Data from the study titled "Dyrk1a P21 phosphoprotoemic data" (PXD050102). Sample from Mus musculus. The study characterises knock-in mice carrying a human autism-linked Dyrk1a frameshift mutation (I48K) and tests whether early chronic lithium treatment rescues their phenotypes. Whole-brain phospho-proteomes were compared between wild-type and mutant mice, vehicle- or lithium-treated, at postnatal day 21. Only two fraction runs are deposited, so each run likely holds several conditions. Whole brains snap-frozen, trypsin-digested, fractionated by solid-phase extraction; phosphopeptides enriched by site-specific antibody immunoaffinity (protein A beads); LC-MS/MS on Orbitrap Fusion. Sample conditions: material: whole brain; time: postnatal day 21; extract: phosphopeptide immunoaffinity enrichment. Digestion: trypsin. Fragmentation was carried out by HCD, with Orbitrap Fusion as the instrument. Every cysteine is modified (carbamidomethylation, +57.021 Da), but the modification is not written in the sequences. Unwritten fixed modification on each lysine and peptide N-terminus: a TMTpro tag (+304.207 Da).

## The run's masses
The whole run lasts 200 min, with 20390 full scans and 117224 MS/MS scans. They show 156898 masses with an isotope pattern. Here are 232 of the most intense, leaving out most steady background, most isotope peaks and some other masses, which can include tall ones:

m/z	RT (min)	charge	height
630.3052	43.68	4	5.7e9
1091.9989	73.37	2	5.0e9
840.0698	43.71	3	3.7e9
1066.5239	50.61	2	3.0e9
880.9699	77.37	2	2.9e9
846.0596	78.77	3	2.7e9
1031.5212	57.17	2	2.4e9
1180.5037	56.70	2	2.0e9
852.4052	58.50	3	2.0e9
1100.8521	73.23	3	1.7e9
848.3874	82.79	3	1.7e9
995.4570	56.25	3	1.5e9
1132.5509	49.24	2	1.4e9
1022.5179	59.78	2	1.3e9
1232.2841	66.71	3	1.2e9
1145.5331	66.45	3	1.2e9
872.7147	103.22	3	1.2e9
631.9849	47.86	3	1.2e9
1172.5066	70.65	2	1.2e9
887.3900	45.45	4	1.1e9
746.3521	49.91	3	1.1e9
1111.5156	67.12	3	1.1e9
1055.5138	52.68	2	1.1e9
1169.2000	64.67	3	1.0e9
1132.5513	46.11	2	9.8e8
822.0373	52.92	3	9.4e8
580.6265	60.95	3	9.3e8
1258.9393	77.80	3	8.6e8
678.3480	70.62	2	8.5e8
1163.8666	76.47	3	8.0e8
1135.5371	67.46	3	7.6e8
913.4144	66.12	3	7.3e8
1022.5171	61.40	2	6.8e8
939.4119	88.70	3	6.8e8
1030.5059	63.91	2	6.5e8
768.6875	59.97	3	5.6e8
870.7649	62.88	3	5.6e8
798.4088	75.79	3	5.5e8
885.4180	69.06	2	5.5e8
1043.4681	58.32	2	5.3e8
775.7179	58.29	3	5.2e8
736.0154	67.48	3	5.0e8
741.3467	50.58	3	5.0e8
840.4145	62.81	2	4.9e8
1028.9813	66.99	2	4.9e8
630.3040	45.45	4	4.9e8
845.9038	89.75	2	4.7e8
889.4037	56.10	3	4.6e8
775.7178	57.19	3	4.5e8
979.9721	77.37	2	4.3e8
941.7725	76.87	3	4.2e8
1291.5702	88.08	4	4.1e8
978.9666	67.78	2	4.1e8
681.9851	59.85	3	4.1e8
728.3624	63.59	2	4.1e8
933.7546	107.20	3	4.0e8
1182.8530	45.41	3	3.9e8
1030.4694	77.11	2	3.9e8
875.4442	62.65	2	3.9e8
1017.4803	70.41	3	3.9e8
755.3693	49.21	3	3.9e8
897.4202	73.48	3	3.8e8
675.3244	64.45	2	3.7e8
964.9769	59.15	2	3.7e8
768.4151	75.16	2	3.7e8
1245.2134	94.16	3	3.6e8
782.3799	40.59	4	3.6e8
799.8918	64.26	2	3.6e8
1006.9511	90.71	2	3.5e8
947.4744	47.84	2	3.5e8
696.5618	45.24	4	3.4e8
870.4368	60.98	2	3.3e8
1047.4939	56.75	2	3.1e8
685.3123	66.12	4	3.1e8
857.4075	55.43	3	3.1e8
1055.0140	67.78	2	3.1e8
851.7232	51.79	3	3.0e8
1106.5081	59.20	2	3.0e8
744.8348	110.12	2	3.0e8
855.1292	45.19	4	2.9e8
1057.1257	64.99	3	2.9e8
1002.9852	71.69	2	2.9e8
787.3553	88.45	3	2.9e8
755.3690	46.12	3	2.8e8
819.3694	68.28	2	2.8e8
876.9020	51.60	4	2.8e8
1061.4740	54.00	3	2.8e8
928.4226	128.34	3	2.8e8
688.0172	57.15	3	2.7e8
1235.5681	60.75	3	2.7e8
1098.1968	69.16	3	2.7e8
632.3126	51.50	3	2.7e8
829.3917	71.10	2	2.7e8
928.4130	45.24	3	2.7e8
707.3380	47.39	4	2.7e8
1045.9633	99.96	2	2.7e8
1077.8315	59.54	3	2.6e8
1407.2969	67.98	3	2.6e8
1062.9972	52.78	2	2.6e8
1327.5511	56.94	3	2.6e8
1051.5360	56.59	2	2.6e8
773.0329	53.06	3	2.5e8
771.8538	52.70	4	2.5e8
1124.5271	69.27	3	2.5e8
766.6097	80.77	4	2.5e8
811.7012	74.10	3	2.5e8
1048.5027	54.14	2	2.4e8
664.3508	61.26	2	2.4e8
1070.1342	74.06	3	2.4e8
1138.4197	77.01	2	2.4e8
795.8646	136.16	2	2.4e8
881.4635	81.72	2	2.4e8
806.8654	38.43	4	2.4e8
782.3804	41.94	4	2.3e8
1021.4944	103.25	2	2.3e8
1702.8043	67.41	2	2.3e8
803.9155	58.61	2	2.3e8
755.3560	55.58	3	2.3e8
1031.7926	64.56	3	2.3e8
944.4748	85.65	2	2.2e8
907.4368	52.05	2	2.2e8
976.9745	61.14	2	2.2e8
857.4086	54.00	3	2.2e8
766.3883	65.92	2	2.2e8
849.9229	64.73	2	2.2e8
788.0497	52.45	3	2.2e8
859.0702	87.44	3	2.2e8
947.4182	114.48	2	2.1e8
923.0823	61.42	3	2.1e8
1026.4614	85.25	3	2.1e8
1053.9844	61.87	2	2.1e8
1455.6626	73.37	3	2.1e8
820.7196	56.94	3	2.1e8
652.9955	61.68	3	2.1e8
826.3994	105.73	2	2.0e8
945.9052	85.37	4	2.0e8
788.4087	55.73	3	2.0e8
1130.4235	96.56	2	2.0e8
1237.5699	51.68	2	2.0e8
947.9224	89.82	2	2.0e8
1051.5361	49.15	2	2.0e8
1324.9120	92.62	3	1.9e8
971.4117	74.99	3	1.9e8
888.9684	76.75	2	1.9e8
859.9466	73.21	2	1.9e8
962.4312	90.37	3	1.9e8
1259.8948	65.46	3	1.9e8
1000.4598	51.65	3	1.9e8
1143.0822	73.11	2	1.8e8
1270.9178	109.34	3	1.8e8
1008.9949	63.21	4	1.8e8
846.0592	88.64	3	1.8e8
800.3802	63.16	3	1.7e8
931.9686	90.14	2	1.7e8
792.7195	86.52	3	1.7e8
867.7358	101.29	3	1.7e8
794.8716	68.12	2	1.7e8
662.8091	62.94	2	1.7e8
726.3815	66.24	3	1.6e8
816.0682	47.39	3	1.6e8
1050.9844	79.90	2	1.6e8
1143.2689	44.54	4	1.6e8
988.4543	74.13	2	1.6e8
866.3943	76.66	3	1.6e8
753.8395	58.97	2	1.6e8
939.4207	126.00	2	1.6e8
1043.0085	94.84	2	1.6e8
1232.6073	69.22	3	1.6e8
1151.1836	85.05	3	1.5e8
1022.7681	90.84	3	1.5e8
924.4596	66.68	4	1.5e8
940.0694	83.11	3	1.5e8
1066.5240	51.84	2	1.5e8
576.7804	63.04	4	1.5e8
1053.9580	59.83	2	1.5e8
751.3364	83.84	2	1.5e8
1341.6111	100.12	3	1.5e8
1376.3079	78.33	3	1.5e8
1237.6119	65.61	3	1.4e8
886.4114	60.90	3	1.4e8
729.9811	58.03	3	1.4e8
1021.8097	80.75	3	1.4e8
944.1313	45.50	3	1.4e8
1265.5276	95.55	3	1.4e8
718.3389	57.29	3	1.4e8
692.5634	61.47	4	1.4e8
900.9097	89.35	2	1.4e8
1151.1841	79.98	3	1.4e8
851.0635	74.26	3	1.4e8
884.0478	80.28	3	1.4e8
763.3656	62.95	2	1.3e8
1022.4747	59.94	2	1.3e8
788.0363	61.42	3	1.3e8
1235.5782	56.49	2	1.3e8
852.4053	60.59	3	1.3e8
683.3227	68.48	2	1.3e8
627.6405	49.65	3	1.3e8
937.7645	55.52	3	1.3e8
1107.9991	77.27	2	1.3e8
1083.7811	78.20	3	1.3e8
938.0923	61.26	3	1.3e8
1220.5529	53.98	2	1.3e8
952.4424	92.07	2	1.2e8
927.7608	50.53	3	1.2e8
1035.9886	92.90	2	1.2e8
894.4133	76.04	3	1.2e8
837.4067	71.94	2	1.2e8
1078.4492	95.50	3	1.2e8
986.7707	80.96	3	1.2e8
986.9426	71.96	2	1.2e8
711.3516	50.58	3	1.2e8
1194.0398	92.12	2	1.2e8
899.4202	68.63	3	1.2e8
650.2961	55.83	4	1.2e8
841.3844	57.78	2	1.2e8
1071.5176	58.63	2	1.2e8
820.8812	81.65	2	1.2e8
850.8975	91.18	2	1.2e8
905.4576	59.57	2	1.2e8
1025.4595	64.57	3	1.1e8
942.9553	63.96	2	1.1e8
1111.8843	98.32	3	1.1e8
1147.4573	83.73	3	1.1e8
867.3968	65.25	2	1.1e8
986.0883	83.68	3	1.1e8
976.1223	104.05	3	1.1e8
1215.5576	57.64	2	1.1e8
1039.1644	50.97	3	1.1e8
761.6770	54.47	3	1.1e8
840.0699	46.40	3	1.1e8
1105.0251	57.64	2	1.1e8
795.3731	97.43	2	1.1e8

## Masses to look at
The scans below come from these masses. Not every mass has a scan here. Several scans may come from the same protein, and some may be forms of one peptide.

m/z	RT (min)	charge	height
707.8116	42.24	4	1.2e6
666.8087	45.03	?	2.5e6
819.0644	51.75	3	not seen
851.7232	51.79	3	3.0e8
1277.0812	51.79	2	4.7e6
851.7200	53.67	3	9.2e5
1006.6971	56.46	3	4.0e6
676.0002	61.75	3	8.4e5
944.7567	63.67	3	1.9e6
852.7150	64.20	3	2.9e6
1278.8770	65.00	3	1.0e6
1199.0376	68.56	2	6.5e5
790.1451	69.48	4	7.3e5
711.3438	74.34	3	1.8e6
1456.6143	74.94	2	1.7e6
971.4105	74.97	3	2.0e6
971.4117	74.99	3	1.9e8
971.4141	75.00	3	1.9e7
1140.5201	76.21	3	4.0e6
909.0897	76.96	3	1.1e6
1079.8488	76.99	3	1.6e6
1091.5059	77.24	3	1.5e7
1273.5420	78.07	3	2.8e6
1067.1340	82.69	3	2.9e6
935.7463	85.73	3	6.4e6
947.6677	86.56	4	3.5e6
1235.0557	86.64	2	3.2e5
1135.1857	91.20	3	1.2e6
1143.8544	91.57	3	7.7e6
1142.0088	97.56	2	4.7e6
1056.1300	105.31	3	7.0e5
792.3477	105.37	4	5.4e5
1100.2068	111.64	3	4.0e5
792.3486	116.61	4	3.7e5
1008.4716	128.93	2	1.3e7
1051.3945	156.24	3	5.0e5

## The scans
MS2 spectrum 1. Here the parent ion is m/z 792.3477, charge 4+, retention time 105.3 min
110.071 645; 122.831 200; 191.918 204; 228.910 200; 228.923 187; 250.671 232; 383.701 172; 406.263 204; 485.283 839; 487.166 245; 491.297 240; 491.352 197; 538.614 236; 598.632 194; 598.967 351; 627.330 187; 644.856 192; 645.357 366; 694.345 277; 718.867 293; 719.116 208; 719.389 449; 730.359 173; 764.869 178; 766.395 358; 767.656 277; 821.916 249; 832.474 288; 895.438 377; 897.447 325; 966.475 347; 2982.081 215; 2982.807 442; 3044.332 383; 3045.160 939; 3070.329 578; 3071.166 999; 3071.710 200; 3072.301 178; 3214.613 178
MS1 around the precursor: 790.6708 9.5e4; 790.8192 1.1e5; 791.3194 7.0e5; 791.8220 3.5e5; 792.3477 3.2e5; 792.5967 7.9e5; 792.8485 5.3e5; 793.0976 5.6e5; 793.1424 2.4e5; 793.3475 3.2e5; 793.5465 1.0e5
Likeliest peptide: TPSELHNDNFS[Phospho]LS[Phospho]T[Phospho]IAEGSHPNVR
Est. probability: 0.90
From: Chondroitin sulfate proteoglycan 5 (Cspg5, Q71M36)
Fragment annotation:
485.283  y4
766.395  y7
383.701  y7^2
895.438  y8
966.475  y9
406.263  b1
719.389  b4
832.474  b5
730.359  b10^2
764.869  b11-H3PO4^2
110.071  H immonium

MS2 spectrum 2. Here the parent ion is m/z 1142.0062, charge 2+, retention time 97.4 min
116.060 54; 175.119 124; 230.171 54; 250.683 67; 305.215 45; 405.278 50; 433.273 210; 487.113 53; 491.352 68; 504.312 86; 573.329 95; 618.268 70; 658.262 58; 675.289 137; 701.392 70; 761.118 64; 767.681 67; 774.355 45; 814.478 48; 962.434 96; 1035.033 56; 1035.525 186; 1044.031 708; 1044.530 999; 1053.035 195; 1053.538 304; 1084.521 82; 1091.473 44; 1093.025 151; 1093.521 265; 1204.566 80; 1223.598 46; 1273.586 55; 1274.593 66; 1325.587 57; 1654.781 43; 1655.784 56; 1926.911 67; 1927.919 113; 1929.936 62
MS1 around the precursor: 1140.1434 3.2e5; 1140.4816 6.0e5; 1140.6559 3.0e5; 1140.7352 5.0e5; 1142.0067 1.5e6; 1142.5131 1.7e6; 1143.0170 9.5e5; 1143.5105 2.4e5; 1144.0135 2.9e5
Likeliest peptide: QAS[Phospho]QLS[Phospho]LESTVGPCGER
Est. probability: 0.99
From: Regulating synaptic membrane exocytosis protein 4 (Rims4, P60191)
Fragment annotation:
175.119  y1
618.268  y5
675.289  y6
774.355  y7
962.434  y9
1091.473  y10
1204.566  y11
433.273  b1
504.312  b2
658.262  y6-NH3
1273.586  y12-H3PO4
573.329  b3-H3PO4
701.392  b4-H3PO4
814.478  b5-H3PO4
1223.598  b8-H3PO4
405.278  a1
1093.025  prec-H3PO4^2
305.215  intact tag
1093.521  prec-H3PO4^2 13C
1274.593  y12-H3PO4 13C

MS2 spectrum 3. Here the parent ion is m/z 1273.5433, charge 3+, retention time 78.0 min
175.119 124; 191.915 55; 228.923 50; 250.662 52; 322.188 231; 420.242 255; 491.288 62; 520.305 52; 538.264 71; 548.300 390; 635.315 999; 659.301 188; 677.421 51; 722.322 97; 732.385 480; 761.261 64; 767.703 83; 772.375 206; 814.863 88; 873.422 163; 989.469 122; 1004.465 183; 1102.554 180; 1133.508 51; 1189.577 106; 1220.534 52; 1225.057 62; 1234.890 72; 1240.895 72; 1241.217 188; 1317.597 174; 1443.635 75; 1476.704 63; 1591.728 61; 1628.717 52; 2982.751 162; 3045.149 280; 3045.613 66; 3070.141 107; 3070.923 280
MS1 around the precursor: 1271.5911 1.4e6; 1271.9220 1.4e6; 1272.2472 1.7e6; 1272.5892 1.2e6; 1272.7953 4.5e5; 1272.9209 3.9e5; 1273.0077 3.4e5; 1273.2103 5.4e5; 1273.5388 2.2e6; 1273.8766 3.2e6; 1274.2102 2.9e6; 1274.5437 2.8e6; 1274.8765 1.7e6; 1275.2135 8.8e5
Likeliest peptide: DQPSPCLSSAEDSGVEEGQGS[Phospho]PSEMTHPSEFR
Est. probability: 0.99
From: Pleckstrin homology domain-containing family M member 2 (Plekhm2, Q80TQ5)
Fragment annotation:
175.119  y1
322.188  y2
538.264  y4
635.315  y5
772.375  y6
873.422  y7
1004.465  y8
1133.508  y9
1220.534  y10
1317.597  y11
659.301  y11^2
420.242  b1
548.300  b2
732.385  b4
989.469  b6
1102.554  b7
1189.577  b8
1476.704  b11
1591.728  b12
1443.635  y13-H3PO4
722.322  y13-H3PO4^2
1628.717  y15-H3PO4
814.863  y15-H3PO4^2
520.305  a2
1240.895  prec-H3PO4^3

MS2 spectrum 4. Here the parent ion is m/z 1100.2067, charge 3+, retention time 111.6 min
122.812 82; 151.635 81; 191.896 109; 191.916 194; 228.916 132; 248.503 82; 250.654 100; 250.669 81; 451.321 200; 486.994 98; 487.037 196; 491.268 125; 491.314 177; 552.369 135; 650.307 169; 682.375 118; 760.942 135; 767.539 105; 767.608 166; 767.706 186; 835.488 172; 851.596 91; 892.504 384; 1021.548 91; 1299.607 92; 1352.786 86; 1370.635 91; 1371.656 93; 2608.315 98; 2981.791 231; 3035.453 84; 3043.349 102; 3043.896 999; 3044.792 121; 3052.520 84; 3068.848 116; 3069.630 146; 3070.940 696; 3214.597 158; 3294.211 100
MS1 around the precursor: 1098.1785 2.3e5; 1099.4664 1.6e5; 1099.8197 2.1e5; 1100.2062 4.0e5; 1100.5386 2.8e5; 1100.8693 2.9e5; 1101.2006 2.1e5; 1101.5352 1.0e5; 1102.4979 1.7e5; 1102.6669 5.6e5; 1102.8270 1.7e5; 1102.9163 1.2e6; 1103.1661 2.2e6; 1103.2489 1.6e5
Likeliest peptide: ETFASDTNEALAS[Phospho]LDEAQEGPGETK
Est. probability: 0.90
From: Phosphorylated adapter RNA export protein (Phax, Q9JJT9)
Fragment annotation:
451.321  y1
552.369  y2
835.488  y5
892.504  y6
1021.548  y7
682.375  b3
1299.607  b9
1370.635  b10

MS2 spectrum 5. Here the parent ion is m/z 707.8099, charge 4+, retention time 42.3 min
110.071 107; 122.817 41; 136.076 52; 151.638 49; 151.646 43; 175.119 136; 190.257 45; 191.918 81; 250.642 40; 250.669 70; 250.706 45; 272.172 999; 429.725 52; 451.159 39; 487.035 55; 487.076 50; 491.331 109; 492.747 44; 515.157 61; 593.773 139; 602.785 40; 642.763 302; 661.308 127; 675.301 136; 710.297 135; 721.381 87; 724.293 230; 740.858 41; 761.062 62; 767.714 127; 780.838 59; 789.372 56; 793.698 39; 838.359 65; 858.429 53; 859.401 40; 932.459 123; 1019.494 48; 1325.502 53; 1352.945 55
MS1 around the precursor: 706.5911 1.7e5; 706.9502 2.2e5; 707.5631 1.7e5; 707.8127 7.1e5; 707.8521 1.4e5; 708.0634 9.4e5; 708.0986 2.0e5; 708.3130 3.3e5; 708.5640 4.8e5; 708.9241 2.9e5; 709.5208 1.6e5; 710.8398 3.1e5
Likeliest peptide: SQNSHGS[Phospho]SDYINASPIM[Oxidation]DHDPR
Est. probability: 0.75
Not ruled out: SQNSHGSS[Phospho]DYINASPIM[Oxidation]DHDPR, 0.10
From: Receptor-type tyrosine-protein phosphatase N2 (Ptprn2, P80560)
Fragment annotation, assuming the first:
175.119  y1
272.172  y2
721.381  b4
858.429  b5
429.725  b5^2
642.763  b9^2
724.293  b10^2
780.838  b11^2
932.459  y8-CH4SO
1019.494  y9-CH4SO
492.747  b7-H3PO4^2
593.773  b9-H3PO4^2
675.301  b10-H3PO4^2
515.157  internal M[Oxidation]DHD
110.071  H immonium
136.076  Y immonium

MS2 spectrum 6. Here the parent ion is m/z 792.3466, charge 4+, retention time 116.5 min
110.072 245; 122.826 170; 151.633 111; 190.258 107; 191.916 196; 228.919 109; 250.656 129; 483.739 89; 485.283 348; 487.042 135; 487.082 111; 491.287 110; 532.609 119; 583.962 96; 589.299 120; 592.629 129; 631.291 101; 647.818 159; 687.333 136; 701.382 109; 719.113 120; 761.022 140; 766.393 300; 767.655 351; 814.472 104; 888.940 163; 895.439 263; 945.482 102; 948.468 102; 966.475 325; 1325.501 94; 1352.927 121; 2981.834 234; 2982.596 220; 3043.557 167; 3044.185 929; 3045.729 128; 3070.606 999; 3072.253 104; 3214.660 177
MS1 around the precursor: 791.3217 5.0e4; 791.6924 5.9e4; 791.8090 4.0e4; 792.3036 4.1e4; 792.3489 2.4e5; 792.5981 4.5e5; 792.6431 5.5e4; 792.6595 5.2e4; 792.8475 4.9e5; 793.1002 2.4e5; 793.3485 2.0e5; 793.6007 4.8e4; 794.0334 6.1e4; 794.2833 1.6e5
Likeliest peptide: T[Phospho]PSELHNDNFS[Phospho]LS[Phospho]TIAEGSHPNVR
Est. probability: 0.30
Not ruled out: T[Phospho]PSELHNDNFSLS[Phospho]T[Phospho]IAEGSHPNVR, 0.20; T[Phospho]PSELHNDNFS[Phospho]LST[Phospho]IAEGSHPNVR, 0.15; TPS[Phospho]ELHNDNFS[Phospho]LS[Phospho]TIAEGSHPNVR, 0.10
From: Chondroitin sulfate proteoglycan 5 (Cspg5, Q71M36), if the peptide is right
Fragment annotation, assuming the first:
485.283  y4
766.393  y7
895.439  y8
966.475  y9
483.739  y9^2
948.468  y9-H2O
701.382  b4-H3PO4
814.472  b5-H3PO4
647.818  b9-H3PO4^2
110.072  H immonium

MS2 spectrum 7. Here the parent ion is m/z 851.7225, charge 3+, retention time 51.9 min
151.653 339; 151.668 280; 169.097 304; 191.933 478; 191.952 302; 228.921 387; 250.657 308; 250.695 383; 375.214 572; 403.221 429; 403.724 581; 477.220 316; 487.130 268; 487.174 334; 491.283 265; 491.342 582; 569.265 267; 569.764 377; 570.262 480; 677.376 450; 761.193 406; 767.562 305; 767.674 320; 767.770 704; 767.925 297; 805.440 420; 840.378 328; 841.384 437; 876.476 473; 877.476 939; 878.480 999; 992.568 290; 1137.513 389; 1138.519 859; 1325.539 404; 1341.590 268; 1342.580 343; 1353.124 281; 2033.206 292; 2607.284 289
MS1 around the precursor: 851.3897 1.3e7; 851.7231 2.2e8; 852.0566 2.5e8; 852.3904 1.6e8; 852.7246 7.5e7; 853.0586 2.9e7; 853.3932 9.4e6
Likeliest peptide: ADSVAGAIQSDPAEGSQES[Phospho]HGR
Est. probability: 0.45
Not ruled out: ADSVAGAIQSDPAEGS[Phospho]QESHGR, 0.10
From: Receptor-type tyrosine-protein phosphatase N2 (Ptprn2, P80560), if the peptide is right
Fragment annotation, assuming the first:
491.283  b2
677.376  b4
805.440  b6
876.476  b7

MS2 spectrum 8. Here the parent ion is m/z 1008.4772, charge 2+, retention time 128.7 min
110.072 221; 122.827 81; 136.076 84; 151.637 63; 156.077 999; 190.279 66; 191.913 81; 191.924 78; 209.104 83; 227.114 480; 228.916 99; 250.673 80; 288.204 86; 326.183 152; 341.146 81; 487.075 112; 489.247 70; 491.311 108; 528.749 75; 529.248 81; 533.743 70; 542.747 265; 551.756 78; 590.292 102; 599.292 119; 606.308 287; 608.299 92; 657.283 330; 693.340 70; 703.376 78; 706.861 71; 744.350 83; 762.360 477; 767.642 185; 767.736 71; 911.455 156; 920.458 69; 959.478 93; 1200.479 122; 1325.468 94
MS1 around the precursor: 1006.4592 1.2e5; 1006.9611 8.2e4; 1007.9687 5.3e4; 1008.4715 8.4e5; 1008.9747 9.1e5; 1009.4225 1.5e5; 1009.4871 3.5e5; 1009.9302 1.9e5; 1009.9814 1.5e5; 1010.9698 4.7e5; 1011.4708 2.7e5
Likeliest peptide: GEDSS[Phospho]PENILTYVAH
Est. probability: 0.98
From: Receptor-type tyrosine-protein phosphatase N2 (Ptprn2, P80560)
Fragment annotation:
156.077  y1
227.114  y2
326.183  y3
489.247  y4
590.292  y5
703.376  y6
606.308  b3
693.340  b4
1200.479  b8
209.104  y2-H2O
762.360  b5-H3PO4
959.478  prec-H3PO4^2
341.146  internal PEN
110.072  H immonium
136.076  Y immonium

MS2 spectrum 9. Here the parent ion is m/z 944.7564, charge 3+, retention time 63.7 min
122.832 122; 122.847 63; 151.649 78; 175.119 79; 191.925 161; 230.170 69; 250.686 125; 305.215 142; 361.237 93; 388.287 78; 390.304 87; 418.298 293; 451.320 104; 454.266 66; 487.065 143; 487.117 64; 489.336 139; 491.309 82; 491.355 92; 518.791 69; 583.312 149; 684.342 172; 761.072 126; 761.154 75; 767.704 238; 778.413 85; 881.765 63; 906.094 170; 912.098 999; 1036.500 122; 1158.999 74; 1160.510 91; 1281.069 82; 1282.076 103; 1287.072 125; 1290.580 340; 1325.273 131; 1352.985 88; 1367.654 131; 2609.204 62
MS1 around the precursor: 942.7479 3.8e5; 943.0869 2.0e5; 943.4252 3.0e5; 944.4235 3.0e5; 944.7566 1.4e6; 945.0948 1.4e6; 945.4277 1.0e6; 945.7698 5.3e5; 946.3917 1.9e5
Likeliest peptide: IACEEEFS[Phospho]DSDEEGEGGRK
Est. probability: 0.95
From: Histone deacetylase 1 (Hdac1, O09106)
Fragment annotation:
451.320  y1
361.237  y4^2
454.266  y6^2
518.791  y7^2
583.312  y8^2
1367.654  y10
684.342  y10^2
418.298  b1
489.336  b2
778.413  b4
1036.500  b6
1158.999  y18-H3PO4^2
390.304  a1
912.098  prec-H3PO4^3
305.215  intact tag

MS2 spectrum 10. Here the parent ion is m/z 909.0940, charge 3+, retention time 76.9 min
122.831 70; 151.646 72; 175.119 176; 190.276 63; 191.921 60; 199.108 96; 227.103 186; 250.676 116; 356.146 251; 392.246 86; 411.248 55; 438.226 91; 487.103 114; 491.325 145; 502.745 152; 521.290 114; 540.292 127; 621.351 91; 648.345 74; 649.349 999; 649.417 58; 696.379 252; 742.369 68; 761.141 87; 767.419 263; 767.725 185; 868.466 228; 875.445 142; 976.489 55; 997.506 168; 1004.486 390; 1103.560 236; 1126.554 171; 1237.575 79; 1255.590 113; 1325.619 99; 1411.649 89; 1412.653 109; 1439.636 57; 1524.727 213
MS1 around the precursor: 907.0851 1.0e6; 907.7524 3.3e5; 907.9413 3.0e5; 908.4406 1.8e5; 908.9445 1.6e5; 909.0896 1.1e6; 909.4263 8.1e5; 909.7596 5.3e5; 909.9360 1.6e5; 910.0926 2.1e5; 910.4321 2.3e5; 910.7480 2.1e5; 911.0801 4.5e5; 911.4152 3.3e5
Likeliest peptide: SEQPEEVLSS[Phospho]EEETAGVEHVR
Est. probability: 0.70
Not ruled out: SEQPEEVLS[Phospho]SEEETAGVEHVR, 0.25
From: Receptor-type tyrosine-protein phosphatase N2 (Ptprn2, P80560)
Fragment annotation, assuming the first:
175.119  y1
411.248  y3
540.292  y4
696.379  y6
767.419  y7
868.466  y8
997.506  y9
1126.554  y10
1255.590  y11
392.246  b1
521.290  b2
649.349  b3
875.445  b5
1004.486  b6
1103.560  b7
1237.575  y11-H2O
1411.649  y13-H3PO4
1524.727  y14-H3PO4
621.351  a3
976.489  a6
199.108  internal PE-CO
227.103  internal PE
356.146  internal PEE
1412.653  y13-H3PO4 13C

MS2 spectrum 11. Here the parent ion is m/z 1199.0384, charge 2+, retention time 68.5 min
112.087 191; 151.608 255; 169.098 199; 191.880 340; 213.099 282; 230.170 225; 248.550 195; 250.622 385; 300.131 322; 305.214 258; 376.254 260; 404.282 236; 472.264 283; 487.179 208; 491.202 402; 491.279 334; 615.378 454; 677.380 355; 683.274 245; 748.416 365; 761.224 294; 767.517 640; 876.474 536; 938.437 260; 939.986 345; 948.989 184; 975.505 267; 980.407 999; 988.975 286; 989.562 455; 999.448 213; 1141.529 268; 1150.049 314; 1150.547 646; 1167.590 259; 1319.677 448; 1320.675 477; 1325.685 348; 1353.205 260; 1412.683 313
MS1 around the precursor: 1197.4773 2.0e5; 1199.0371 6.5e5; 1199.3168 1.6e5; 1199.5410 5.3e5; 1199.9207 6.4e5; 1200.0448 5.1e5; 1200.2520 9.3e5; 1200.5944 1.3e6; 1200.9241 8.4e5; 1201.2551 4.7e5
Likeliest peptide: ADSVAGAIQSDPAEGS[Phospho]QESHG
Est. probability: 0.90
Not ruled out: ADSVAGAIQSDPAEGSQES[Phospho]HG, 0.05
From: Receptor-type tyrosine-protein phosphatase N2 (Ptprn2, P80560)
Fragment annotation, assuming the first:
213.099  y2
300.131  y3
376.254  b1
491.279  b2
677.380  b4
748.416  b5
876.474  b7
989.562  b8
1319.677  b11
683.274  y7-H3PO4
980.407  y10-H3PO4
1150.049  prec-H3PO4^2
305.214  intact tag
1150.547  prec-H3PO4^2 13C
1320.675  b11 13C

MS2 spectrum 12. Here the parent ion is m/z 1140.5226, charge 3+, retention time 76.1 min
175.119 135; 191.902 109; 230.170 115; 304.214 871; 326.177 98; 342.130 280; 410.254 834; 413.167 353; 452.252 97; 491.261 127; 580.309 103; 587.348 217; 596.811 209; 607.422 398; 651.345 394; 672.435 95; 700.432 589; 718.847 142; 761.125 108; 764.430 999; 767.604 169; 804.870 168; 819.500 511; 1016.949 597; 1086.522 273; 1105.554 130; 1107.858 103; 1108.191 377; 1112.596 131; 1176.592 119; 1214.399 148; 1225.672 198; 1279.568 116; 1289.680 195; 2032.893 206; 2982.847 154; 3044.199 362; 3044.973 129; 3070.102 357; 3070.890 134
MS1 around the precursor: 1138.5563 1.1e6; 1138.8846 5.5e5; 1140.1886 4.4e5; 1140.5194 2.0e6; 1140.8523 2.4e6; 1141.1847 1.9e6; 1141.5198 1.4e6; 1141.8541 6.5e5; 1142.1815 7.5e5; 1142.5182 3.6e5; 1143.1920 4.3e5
Likeliest peptide: M[Oxidation]QAIPEDAIPEES[Phospho]GDEDEEDPDKR
Est. probability: 0.99
From: Histone deacetylase 1 (Hdac1, O09106)
Fragment annotation:
175.119  y1
607.422  y2
304.214  y2^2
819.500  y4
410.254  y4^2
596.811  y7^2
718.847  y9^2
804.870  y11^2
452.252  b1
580.309  b2
651.345  b3
764.430  b4
1105.554  b7
1176.592  b8
1289.680  b9
2032.893  y15-H3PO4
1016.949  y15-H3PO4^2
1279.568  y20-H3PO4^2
587.348  b3-CH4SO
700.432  b4-CH4SO
1112.596  b8-CH4SO
1225.672  b9-CH4SO
1107.858  prec-H3PO4^3
342.130  internal PED
413.167  internal PEDA
1108.191  prec-H3PO4^3 13C

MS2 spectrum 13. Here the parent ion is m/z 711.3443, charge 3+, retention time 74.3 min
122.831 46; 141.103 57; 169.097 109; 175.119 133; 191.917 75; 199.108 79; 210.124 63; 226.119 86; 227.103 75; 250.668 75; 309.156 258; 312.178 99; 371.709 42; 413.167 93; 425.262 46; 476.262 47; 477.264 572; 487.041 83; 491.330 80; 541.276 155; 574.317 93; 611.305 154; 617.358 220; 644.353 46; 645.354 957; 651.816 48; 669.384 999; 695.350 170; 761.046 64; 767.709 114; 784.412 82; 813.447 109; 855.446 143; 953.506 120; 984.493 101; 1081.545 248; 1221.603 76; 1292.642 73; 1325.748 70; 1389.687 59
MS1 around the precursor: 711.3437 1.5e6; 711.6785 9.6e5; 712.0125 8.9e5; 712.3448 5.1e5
Likeliest peptide: GDPAPAGT[Phospho]PEADPFLHR
Est. probability: 0.99
From: Calcium binding protein 1 (Cabp1, D3Z1M4)
Fragment annotation:
175.119  y1
312.178  y2
425.262  y3
669.384  y5
784.412  y6
855.446  y7
984.493  y8
1081.545  y9
541.276  y9^2
477.264  b2
574.317  b3
645.354  b4
813.447  b6
1221.603  y11-H3PO4
611.305  y11-H3PO4^2
1292.642  y12-H3PO4
1389.687  y13-H3PO4
695.350  y13-H3PO4^2
953.506  b8-H3PO4
617.358  a4
141.103  internal PA-CO
169.097  internal PA
199.108  internal PE-CO
226.119  internal PAG
227.103  internal PE
413.167  internal PEAD

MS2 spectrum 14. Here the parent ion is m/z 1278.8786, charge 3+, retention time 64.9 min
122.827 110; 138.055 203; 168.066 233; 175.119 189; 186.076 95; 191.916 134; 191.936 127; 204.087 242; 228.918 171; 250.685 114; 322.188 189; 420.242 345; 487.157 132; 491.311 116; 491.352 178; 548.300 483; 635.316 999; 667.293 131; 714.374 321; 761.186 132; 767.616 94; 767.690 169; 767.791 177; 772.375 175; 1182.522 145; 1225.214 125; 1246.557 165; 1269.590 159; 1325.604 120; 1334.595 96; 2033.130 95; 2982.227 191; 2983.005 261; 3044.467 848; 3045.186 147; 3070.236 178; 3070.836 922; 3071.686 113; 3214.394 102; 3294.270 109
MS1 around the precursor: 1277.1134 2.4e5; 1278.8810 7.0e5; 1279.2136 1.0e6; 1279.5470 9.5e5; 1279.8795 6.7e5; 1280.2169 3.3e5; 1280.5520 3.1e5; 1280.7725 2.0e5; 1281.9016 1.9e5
Relative to scan 3, this peptide measures about 16.01 Da heavier. Shared peaks include that scan's b1, b2, y1, y2, y5 and y6. Shifted by that mass, divided by the ion's charge: that scan's y11^2 to 667.293.
Likeliest peptide: DQPS[Phospho]PCLSSAEDSGVEEGQGSPSEM[Oxidation]THPSEFR
Est. probability: 0.90
From: Pleckstrin homology domain-containing family M member 2 (Plekhm2, Q80TQ5)
Fragment annotation:
175.119  y1
322.188  y2
635.316  y5
772.375  y6
667.293  y11^2
420.242  b1
548.300  b2
1182.522  b7
1269.590  y11-CH4SO
714.374  b4-H3PO4

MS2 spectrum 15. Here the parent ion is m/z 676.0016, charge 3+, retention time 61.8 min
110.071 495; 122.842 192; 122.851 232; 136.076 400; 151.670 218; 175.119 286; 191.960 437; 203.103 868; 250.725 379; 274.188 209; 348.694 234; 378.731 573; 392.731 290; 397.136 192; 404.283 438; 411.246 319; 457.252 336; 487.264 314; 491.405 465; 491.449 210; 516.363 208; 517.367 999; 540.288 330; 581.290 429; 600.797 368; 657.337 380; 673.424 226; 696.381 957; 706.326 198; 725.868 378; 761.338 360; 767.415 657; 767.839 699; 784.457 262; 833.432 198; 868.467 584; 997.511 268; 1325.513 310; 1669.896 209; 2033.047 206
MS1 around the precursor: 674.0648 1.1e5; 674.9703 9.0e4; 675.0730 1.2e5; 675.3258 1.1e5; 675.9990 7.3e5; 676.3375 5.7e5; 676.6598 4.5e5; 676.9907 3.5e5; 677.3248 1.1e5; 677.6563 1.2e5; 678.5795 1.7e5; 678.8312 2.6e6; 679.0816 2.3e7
Likeliest peptide: VLSS[Phospho]EEETAGVEHVR
Est. probability: 0.60
Not ruled out: VLS[Phospho]SEEETAGVEHVR, 0.35
From: Receptor-type tyrosine-protein phosphatase N2 (Ptprn2, P80560)
Fragment annotation, assuming the first:
175.119  y1
274.188  y2
411.246  y3
540.288  y4
696.381  y6
348.694  y6^2
767.415  y7
868.467  y8
997.511  y9
404.283  b1
517.367  b2
706.326  y13-H3PO4^2
673.424  b4-H3PO4
110.071  H immonium

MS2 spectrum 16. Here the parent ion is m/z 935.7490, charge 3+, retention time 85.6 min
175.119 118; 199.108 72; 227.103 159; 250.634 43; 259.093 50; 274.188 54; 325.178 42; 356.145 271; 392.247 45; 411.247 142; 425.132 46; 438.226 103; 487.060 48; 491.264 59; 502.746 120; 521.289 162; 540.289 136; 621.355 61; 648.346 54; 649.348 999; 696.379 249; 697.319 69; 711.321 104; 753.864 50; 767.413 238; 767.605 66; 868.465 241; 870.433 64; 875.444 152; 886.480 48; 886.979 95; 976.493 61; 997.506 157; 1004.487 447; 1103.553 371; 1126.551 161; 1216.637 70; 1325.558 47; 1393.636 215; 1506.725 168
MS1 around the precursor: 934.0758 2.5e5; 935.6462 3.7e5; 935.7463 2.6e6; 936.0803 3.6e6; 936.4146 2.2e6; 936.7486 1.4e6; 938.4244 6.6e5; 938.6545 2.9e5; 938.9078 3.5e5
Likeliest peptide: SEQPEEVLS[Phospho]S[Phospho]EEETAGVEHVR
Est. probability: 0.99
From: Receptor-type tyrosine-protein phosphatase N2 (Ptprn2, P80560)
Fragment annotation:
175.119  y1
274.188  y2
411.247  y3
540.289  y4
696.379  y6
767.413  y7
868.465  y8
997.506  y9
1126.551  y10
392.247  b1
521.289  b2
649.348  b3
875.444  b5
1004.487  b6
1103.553  b7
1216.637  b8
621.355  a3
976.493  a6
199.108  internal PE-CO
227.103  internal PE
259.093  internal EE
356.145  internal PEE

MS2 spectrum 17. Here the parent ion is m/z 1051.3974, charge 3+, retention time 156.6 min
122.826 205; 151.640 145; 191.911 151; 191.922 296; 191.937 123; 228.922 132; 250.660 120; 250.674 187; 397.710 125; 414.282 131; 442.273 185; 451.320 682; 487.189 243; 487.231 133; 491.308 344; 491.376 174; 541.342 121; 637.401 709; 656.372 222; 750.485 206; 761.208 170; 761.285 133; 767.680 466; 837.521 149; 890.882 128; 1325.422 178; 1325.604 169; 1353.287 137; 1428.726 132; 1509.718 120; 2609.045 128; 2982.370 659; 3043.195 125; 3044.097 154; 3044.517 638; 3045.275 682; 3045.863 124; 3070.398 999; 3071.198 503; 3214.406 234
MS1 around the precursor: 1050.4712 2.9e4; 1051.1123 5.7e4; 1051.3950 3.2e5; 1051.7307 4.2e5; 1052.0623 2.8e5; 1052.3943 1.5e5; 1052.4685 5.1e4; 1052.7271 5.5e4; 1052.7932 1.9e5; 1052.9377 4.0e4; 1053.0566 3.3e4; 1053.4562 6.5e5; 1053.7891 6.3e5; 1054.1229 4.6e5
Likeliest peptide: HVDS[Phospho]S[Phospho]EES[Phospho]LDS[Phospho]DDDCSLWK
Est. probability: 0.65
From: Phosphorylated adapter RNA export protein (Phax, Q9JJT9), if the peptide is right
Fragment annotation:
451.320  y1
637.401  y2
750.485  y3
837.521  y4
442.273  b1
541.342  b2
656.372  b3
1325.604  y8-NH3
414.282  a1

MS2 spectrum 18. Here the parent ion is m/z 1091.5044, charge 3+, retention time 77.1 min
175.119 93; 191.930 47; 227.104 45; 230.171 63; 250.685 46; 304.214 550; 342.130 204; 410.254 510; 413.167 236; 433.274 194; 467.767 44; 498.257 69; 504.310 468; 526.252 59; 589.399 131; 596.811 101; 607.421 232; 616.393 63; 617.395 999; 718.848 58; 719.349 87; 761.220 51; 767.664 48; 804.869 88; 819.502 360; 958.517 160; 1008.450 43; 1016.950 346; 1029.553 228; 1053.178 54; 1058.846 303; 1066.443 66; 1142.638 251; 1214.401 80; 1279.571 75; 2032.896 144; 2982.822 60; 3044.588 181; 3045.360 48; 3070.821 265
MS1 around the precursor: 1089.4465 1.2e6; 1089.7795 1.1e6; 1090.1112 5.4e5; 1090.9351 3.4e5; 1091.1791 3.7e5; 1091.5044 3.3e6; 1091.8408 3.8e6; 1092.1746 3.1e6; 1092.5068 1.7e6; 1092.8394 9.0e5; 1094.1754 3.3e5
Compared with scan 12, the neutral mass is about 147.05 Da lighter. Recurring here: that scan's y1, y2, y2^2, y4, y4^2, y7^2, y9^2 and y11^2. Shifted by that mass: scan 12's b7 to 958.517 (b6 here), b8 to 1029.553 (b7 here), b9 to 1142.638 (b8 here).
Likeliest peptide: QAIPEDAIPEES[Phospho]GDEDEEDPDKR
Est. probability: 0.99
From: Histone deacetylase 1 (Hdac1, O09106)
Fragment annotation:
175.119  y1
607.421  y2
304.214  y2^2
819.502  y4
410.254  y4^2
467.767  y5^2
596.811  y7^2
718.848  y9^2
804.869  y11^2
433.274  b1
504.310  b2
617.395  b3
958.517  b6
1029.553  b7
1142.638  b8
2032.896  y15-H3PO4
1016.950  y15-H3PO4^2
1279.571  y20-H3PO4^2
589.399  a3
1058.846  prec-H3PO4^3
227.104  internal PE
342.130  internal PED
413.167  internal PEDA
526.252  internal PEDAI
719.349  y9^2 13C

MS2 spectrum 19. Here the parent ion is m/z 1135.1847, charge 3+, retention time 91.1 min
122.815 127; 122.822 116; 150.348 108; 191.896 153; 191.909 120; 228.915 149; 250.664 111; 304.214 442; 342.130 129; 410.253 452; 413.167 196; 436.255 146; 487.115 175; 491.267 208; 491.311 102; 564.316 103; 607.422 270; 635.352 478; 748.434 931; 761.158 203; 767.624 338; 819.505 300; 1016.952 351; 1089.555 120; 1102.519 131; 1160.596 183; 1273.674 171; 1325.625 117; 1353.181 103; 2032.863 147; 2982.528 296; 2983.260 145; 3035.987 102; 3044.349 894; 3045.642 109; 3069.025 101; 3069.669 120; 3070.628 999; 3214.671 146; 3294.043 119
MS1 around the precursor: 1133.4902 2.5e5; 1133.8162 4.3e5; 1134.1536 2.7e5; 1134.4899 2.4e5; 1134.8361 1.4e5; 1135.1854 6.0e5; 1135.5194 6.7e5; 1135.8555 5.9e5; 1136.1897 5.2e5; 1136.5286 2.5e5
Against scan 12, this peptide measures about 16.01 Da lighter. The peaks in common include scan 12's y2, y2^2, y4 and y4^2. Shifted by that mass: scan 12's b7 to 1089.555, b8 to 1160.596, b9 to 1273.674.
Likeliest peptide: MQAIPEDAIPEES[Phospho]GDEDEEDPDKR
Est. probability: 0.90
From: Histone deacetylase 1 (Hdac1, O09106)
Fragment annotation:
607.422  y2
304.214  y2^2
819.505  y4
410.253  y4^2
436.255  b1
564.316  b2
635.352  b3
748.434  b4
1089.555  b7
1160.596  b8
1273.674  b9
1016.952  y15-H3PO4^2
1102.519  prec-H3PO4^3
342.130  internal PED
413.167  internal PEDA

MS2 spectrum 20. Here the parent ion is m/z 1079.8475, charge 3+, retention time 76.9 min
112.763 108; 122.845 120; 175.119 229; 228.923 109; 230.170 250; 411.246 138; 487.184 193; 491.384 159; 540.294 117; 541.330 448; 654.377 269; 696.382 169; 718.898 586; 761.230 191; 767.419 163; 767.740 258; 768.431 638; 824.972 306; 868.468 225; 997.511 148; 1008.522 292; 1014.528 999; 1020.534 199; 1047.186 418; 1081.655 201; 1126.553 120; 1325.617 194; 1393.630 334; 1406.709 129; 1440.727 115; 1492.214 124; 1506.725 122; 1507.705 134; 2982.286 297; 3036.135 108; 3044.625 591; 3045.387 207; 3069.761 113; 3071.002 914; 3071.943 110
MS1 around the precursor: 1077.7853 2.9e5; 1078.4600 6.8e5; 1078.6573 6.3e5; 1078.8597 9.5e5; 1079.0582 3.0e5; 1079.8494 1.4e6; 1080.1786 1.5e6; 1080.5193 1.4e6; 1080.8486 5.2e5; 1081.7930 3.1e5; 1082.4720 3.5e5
Compared with scan 16, the neutral mass is about 432.30 Da heavier. Shared peaks include that scan's y1, y3, y4, y6, y7, y8, y9 and y10. Shifted by that mass: scan 16's b3 to 1081.655 (b4 here).
Likeliest peptide: KSEQPEEVLS[Phospho]S[Phospho]EEETAGVEHVR
Est. probability: 0.99
From: Receptor-type tyrosine-protein phosphatase N2 (Ptprn2, P80560)
Fragment annotation:
175.119  y1
411.246  y3
540.294  y4
696.382  y6
767.419  y7
868.468  y8
997.511  y9
1126.553  y10
1081.655  b4
541.330  b4^2
654.377  b6^2
718.898  b7^2
768.431  b8^2
824.972  b9^2
3045.387  b21-H2O
1047.186  prec-H3PO4^3

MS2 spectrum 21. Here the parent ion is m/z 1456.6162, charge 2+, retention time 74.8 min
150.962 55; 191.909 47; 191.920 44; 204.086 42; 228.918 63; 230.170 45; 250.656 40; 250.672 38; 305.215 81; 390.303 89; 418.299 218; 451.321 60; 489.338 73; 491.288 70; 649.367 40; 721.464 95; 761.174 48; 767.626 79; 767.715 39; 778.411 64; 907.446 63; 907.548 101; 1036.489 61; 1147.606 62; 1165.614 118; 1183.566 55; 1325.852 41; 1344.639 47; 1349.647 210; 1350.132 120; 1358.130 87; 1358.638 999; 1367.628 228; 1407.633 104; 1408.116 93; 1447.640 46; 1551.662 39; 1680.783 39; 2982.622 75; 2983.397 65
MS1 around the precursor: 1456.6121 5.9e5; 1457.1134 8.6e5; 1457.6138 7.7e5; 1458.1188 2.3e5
Against scan 9, the neutral mass is about 79.97 Da heavier. The peaks in common include scan 9's b1, b2, b4, b6 and y1. Shifted by that mass: that scan's y10 to 1447.640.
Likeliest peptide: IACEEEFS[Phospho]DS[Phospho]DEEGEGGRK
Est. probability: 0.99
From: Histone deacetylase 1 (Hdac1, O09106)
Fragment annotation:
451.321  y1
721.464  y4
1165.614  y8
1447.640  y10
418.299  b1
489.338  b2
649.367  b3
778.411  b4
907.446  b5
1036.489  b6
1183.566  b7
1147.606  y8-H2O
390.303  a1
1407.633  prec-H3PO4^2
305.215  intact tag

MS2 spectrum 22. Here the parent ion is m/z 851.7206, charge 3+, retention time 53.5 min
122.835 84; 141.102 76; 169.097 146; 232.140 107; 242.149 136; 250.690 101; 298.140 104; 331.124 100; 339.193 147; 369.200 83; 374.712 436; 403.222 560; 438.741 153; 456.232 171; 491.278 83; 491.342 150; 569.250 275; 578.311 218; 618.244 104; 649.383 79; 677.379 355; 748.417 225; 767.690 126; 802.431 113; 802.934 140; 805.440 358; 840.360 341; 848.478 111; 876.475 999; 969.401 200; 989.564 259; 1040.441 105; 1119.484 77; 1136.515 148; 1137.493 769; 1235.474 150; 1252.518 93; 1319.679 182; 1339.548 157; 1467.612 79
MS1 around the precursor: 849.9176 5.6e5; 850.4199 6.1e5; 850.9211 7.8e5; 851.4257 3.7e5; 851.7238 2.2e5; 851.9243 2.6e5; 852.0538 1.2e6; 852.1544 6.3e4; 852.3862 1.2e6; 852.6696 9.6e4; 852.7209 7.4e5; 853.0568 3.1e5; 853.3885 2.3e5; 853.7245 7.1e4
Compared with scan 11, this peptide measures about 156.08 Da heavier. Shared peaks include that scan's b2, b4, b5, b7, b8 and b11.
Likeliest peptide: ADSVAGAIQSDPAEGS[Phospho]QESHGR
Est. probability: 0.75
Not ruled out: ADSVAGAIQS[Phospho]DPAEGSQESHGR, 0.20
From: Receptor-type tyrosine-protein phosphatase N2 (Ptprn2, P80560)
Fragment annotation, assuming the first:
232.140  y2
369.200  y3
456.232  y4
491.278  b2
578.311  b3
677.379  b4
748.417  b5
805.440  b6
876.475  b7
989.564  b8
1319.679  b11
1136.515  y11-H3PO4
649.383  a4
848.478  a7
242.149  internal GAI
298.140  internal PAE
331.124  internal QSD

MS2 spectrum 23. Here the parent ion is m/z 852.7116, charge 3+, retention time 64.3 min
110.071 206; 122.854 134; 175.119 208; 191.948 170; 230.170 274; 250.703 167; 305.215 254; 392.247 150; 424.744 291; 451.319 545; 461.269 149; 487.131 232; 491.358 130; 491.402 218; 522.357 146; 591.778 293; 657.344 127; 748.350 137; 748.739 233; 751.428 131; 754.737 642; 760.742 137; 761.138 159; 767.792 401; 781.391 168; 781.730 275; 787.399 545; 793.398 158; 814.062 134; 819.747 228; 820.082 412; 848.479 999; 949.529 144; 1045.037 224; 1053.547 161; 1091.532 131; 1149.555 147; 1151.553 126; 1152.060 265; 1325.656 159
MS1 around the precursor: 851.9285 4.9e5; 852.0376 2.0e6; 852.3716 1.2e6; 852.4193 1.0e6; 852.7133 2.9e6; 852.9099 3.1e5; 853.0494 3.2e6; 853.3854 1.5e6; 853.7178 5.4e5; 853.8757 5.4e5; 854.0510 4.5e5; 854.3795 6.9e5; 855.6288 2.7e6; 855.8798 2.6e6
Likeliest peptide: SS[Phospho]S[Phospho]TRS[Phospho]IDTQTPGGADK
Est. probability: 0.15
Not ruled out: SS[Phospho]ST[Phospho]RS[Phospho]IDTQTPGGADK, 0.10; SS[Phospho]S[Phospho]T[Phospho]RSIDTQTPGGADK, 0.10; SS[Phospho]STRS[Phospho]IDT[Phospho]QTPGGADK, 0.10
From: Protein FAM117B (Fam117b, Q3U3E2), if the peptide is right
Fragment annotation, assuming the first:
451.319  y1
751.428  y5
848.479  y6
424.744  y6^2
949.529  y7
392.247  b1
461.269  b2-H3PO4
305.215  intact tag

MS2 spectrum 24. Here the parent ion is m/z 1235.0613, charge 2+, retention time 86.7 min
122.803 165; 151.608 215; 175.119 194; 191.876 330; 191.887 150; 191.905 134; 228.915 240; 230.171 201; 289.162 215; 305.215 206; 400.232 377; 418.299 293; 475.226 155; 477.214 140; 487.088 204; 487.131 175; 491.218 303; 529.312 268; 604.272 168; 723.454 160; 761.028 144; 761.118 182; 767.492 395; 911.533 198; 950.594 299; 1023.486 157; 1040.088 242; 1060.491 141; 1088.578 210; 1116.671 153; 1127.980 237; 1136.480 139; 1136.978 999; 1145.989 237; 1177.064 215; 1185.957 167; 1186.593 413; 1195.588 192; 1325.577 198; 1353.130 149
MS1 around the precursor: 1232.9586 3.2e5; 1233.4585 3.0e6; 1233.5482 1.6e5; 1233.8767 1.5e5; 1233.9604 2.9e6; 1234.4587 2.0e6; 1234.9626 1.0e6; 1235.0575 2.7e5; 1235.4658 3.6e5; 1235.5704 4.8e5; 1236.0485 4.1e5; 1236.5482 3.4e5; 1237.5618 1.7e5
Likeliest peptide: GPAGNDDEES[Phospho]SDSTPLLPGAR
Est. probability: 0.55
Not ruled out: GPAGNDDEESS[Phospho]DSTPLLPGAR, 0.30
From: Sialin (Slc17a5, Q8BN82)
Fragment annotation, assuming the first:
175.119  y1
400.232  y4
723.454  y7
911.533  y9
1060.491  b8
305.215  intact tag

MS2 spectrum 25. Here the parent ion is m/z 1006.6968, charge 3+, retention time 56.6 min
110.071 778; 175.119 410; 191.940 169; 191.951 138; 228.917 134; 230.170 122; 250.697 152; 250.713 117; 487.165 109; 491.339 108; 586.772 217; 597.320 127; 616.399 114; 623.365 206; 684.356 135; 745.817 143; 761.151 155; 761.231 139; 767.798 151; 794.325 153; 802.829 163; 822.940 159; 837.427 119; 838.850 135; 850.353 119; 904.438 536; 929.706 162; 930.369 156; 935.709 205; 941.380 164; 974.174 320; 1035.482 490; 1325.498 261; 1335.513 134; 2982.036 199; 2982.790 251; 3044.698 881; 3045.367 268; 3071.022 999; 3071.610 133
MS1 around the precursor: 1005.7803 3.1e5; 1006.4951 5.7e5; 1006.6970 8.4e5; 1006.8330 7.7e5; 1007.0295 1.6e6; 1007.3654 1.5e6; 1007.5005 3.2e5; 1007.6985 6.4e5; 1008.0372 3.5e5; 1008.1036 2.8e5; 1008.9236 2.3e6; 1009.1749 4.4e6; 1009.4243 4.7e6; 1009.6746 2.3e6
Likeliest peptide: YESYGMHSDDDANS[Phospho]DAS[Phospho]SACSER
Est. probability: 0.20
Not ruled out: YESYGMHSDDDANS[Phospho]DASS[Phospho]ACSER, 0.15; YESYGMHSDDDANSDAS[Phospho]S[Phospho]ACSER, 0.15; YESYGMHSDDDANS[Phospho]DASSACS[Phospho]ER, 0.15
From: CLIP-associating protein 2 (Clasp2, Q8BRT1), if the peptide is right
Fragment annotation, assuming the first:
175.119  y1
597.320  b2
684.356  b3
904.438  b5
1035.482  b6
586.772  b7^2
802.829  b11^2
110.071  H immonium

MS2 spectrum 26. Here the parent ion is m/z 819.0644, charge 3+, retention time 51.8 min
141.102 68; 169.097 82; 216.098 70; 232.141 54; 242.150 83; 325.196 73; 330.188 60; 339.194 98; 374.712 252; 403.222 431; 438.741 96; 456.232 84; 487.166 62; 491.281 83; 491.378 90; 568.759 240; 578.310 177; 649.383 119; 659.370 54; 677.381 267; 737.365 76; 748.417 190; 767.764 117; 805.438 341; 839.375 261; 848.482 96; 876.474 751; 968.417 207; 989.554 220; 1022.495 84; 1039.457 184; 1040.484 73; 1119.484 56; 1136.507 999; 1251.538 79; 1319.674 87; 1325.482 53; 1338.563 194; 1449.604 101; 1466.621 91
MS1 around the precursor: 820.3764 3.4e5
Compared with scan 11, this peptide measures about 58.11 Da heavier. Recurring here: scan 11's b2, b4, b5, b7, b8 and b11.
Likeliest peptide: ADSVAGAIQSDPAEGS[Dehydrated]QESHGR
Est. probability: 0.75
Not ruled out: ADSVAGAIQSDPAEGSQE[Dehydrated]SHGR, 0.05
From: Receptor-type tyrosine-protein phosphatase N2 (Ptprn2, P80560)
Fragment annotation, assuming the first:
232.141  y2
456.232  y4
839.375  y8
968.417  y9
1039.457  y10
1136.507  y11
568.759  y11^2
1251.538  y12
1338.563  y13
1466.621  y14
491.281  b2
578.310  b3
677.381  b4
748.417  b5
805.438  b6
876.474  b7
989.554  b8
1319.674  b11
1119.484  y11-NH3
1449.604  y14-NH3
659.370  b4-H2O
649.383  a4
848.482  a7
141.102  internal PA-CO
169.097  internal PA
216.098  internal QS
242.150  internal IQ

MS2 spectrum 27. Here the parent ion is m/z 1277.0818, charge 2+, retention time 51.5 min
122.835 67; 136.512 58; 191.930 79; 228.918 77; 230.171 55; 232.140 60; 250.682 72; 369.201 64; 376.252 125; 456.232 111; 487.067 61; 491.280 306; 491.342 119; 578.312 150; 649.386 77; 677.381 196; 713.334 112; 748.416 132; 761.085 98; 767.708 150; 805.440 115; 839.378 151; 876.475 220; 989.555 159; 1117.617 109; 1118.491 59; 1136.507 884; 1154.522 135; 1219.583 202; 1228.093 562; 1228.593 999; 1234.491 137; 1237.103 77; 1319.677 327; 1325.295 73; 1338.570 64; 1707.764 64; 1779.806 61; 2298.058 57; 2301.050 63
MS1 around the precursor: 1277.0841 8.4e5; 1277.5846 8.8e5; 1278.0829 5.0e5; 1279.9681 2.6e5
Compared with scan 11, the neutral mass is about 156.09 Da heavier. Recurring here: that scan's b1, b2, b4, b5, b7, b8 and b11.
Likeliest peptide: ADSVAGAIQSDPAEGS[Phospho]QESHGR
Est. probability: 0.99
From: Receptor-type tyrosine-protein phosphatase N2 (Ptprn2, P80560)
Fragment annotation:
232.140  y2
369.201  y3
456.232  y4
713.334  y6
1234.491  y11
376.252  b1
491.280  b2
578.312  b3
677.381  b4
748.416  b5
805.440  b6
876.475  b7
989.555  b8
1117.617  b9
1319.677  b11
839.378  y8-H3PO4
1136.507  y11-H3PO4
1338.570  y13-H3PO4
1707.764  y17-H3PO4
649.386  a4
1228.093  prec-H3PO4^2
1228.593  prec-H3PO4^2 13C

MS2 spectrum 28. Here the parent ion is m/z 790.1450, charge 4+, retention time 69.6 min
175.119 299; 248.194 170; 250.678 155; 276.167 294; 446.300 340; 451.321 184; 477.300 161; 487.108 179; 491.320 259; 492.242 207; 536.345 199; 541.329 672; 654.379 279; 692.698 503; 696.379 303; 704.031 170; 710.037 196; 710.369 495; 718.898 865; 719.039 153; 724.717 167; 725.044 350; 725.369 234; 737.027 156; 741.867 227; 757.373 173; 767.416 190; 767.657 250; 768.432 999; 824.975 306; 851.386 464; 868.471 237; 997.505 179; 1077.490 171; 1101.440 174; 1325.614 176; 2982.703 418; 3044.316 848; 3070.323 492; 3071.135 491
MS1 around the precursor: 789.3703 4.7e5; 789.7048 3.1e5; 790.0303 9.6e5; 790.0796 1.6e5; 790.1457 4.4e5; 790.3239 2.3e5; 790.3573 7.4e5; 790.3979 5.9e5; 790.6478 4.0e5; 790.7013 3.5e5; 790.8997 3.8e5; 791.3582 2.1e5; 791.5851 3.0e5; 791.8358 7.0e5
Relative to scan 20, the neutral mass is about 79.97 Da lighter. The peaks in common include that scan's b7^2, b8^2, b9^2, y1, y6, y7, y8 and y9.
Likeliest peptide: KSEQPEEVLSS[Phospho]EEETAGVEHVR
Est. probability: 0.60
Not ruled out: KSEQPEEVLS[Phospho]SEEETAGVEHVR, 0.35
From: Receptor-type tyrosine-protein phosphatase N2 (Ptprn2, P80560)
Fragment annotation, assuming the first:
175.119  y1
696.379  y6
767.416  y7
868.471  y8
997.505  y9
477.300  b3^2
541.329  b4^2
654.379  b6^2
718.898  b7^2
768.432  b8^2
824.975  b9^2

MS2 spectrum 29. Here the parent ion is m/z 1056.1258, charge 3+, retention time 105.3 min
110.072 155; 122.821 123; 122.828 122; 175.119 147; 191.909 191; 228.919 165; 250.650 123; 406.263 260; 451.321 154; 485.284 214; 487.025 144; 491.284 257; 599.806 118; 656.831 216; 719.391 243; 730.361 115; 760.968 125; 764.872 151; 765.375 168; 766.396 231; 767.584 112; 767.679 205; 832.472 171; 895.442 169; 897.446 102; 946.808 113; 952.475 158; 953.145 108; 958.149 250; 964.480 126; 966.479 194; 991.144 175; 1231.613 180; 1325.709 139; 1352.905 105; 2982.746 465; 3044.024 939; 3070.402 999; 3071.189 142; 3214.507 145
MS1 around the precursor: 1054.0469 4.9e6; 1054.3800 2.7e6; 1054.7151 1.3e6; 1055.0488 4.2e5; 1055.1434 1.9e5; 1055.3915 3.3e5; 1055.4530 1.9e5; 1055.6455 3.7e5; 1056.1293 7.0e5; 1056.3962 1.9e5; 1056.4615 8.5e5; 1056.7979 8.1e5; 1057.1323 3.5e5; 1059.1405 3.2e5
The same neutral mass as scan 1, at another charge and at about the same time. Shared peaks include that scan's b1, b4, b5, b10^2, y4, y7, y8 and y9.
Likeliest peptide: TPSELHNDNFS[Phospho]LS[Phospho]T[Phospho]IAEGSHPNVR
Est. probability: 0.98
From: Chondroitin sulfate proteoglycan 5 (Cspg5, Q71M36)
Fragment annotation:
175.119  y1
485.284  y4
766.396  y7
895.442  y8
966.479  y9
406.263  b1
719.391  b4
832.472  b5
599.806  b8^2
656.831  b9^2
730.361  b10^2
764.872  b11-H3PO4^2
110.072  H immonium
765.375  b11-H3PO4^2 13C

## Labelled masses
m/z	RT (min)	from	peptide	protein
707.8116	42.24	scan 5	SQNSHGS[Phospho]SDYINASPIM[Oxidation]DHDPR (site uncertain)	Ptprn2
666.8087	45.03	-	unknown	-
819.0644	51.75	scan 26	ADSVAGAIQSDPAEGS[Dehydrated]QESHGR (site uncertain)	Ptprn2
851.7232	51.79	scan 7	ADSVAGAIQSDPAEGSQES[Phospho]HGR (only a guess)	Ptprn2, if the peptide is right
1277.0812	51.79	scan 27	ADSVAGAIQSDPAEGS[Phospho]QESHGR	Ptprn2
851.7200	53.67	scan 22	ADSVAGAIQSDPAEGS[Phospho]QESHGR (site uncertain)	Ptprn2
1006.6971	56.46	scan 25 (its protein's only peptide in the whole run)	YESYGMHSDDDANS[Phospho]DAS[Phospho]SACSER (only a guess)	Clasp2, if the peptide is right (rests on one peptide)
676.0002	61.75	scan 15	VLSS[Phospho]EEETAGVEHVR (site uncertain)	Ptprn2
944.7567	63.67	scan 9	IACEEEFS[Phospho]DSDEEGEGGRK	Hdac1
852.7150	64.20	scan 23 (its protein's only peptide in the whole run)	SS[Phospho]S[Phospho]TRS[Phospho]IDTQTPGGADK (only a guess)	Fam117b, if the peptide is right (rests on one peptide)
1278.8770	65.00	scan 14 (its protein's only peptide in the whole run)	DQPS[Phospho]PCLSSAEDSGVEEGQGSPSEM[Oxidation]THPSEFR	Plekhm2 (rests on one peptide)
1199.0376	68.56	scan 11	ADSVAGAIQSDPAEGS[Phospho]QESHG (site uncertain)	Ptprn2
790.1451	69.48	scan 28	KSEQPEEVLSS[Phospho]EEETAGVEHVR (site uncertain)	Ptprn2
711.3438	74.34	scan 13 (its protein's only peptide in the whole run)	GDPAPAGT[Phospho]PEADPFLHR	Cabp1 (rests on one peptide)
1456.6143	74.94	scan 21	IACEEEFS[Phospho]DS[Phospho]DEEGEGGRK	Hdac1
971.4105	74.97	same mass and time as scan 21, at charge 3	IACEEEFS[Phospho]DS[Phospho]DEEGEGGRK	Hdac1
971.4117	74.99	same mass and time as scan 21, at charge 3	IACEEEFS[Phospho]DS[Phospho]DEEGEGGRK	Hdac1
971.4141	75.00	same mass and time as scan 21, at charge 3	IACEEEFS[Phospho]DS[Phospho]DEEGEGGRK	Hdac1
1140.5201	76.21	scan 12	M[Oxidation]QAIPEDAIPEES[Phospho]GDEDEEDPDKR	Hdac1
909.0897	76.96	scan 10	SEQPEEVLSS[Phospho]EEETAGVEHVR (site uncertain)	Ptprn2
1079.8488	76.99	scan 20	KSEQPEEVLS[Phospho]S[Phospho]EEETAGVEHVR	Ptprn2
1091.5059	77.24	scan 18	QAIPEDAIPEES[Phospho]GDEDEEDPDKR	Hdac1
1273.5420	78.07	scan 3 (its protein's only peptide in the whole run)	DQPSPCLSSAEDSGVEEGQGS[Phospho]PSEMTHPSEFR	Plekhm2 (rests on one peptide)
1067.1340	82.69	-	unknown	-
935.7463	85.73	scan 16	SEQPEEVLS[Phospho]S[Phospho]EEETAGVEHVR	Ptprn2
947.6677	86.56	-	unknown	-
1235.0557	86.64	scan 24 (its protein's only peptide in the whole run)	GPAGNDDEES[Phospho]SDSTPLLPGAR (site uncertain)	Slc17a5 (rests on one peptide)
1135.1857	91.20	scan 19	MQAIPEDAIPEES[Phospho]GDEDEEDPDKR	Hdac1
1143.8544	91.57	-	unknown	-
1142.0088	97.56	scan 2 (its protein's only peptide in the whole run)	QAS[Phospho]QLS[Phospho]LESTVGPCGER	Rims4 (rests on one peptide)
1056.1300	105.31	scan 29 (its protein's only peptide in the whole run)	TPSELHNDNFS[Phospho]LS[Phospho]T[Phospho]IAEGSHPNVR	Cspg5 (rests on one peptide)
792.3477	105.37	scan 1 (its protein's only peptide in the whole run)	TPSELHNDNFS[Phospho]LS[Phospho]T[Phospho]IAEGSHPNVR	Cspg5 (rests on one peptide)
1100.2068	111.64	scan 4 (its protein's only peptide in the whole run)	ETFASDTNEALAS[Phospho]LDEAQEGPGETK	Phax (rests on one peptide)
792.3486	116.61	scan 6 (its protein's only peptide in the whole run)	T[Phospho]PSELHNDNFS[Phospho]LS[Phospho]TIAEGSHPNVR (only a guess)	Cspg5, if the peptide is right (rests on one peptide)
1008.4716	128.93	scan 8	GEDSS[Phospho]PENILTYVAH	Ptprn2
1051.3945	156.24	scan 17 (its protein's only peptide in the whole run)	HVDS[Phospho]S[Phospho]EES[Phospho]LDS[Phospho]DDDCSLWK (uncertain)	Phax, if the peptide is right (rests on one peptide)

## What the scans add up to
- Scans 5, 8, 10, 11, 15, 16, 20, 22, 26, 27 and 28: 7 peptides of Receptor-type tyrosine-protein phosphatase N2 (Ptprn2, P80560). These scans cover residues 181-195, 324-345, 413-434 and 777-798 of its 1001 residues. Scan 7 may belong here too.
- Scans 9, 12, 18, 19 and 21: 3 peptides of Histone deacetylase 1 (Hdac1, O09106). These scans cover residues 381-404 and 414-432 of its 482 residues.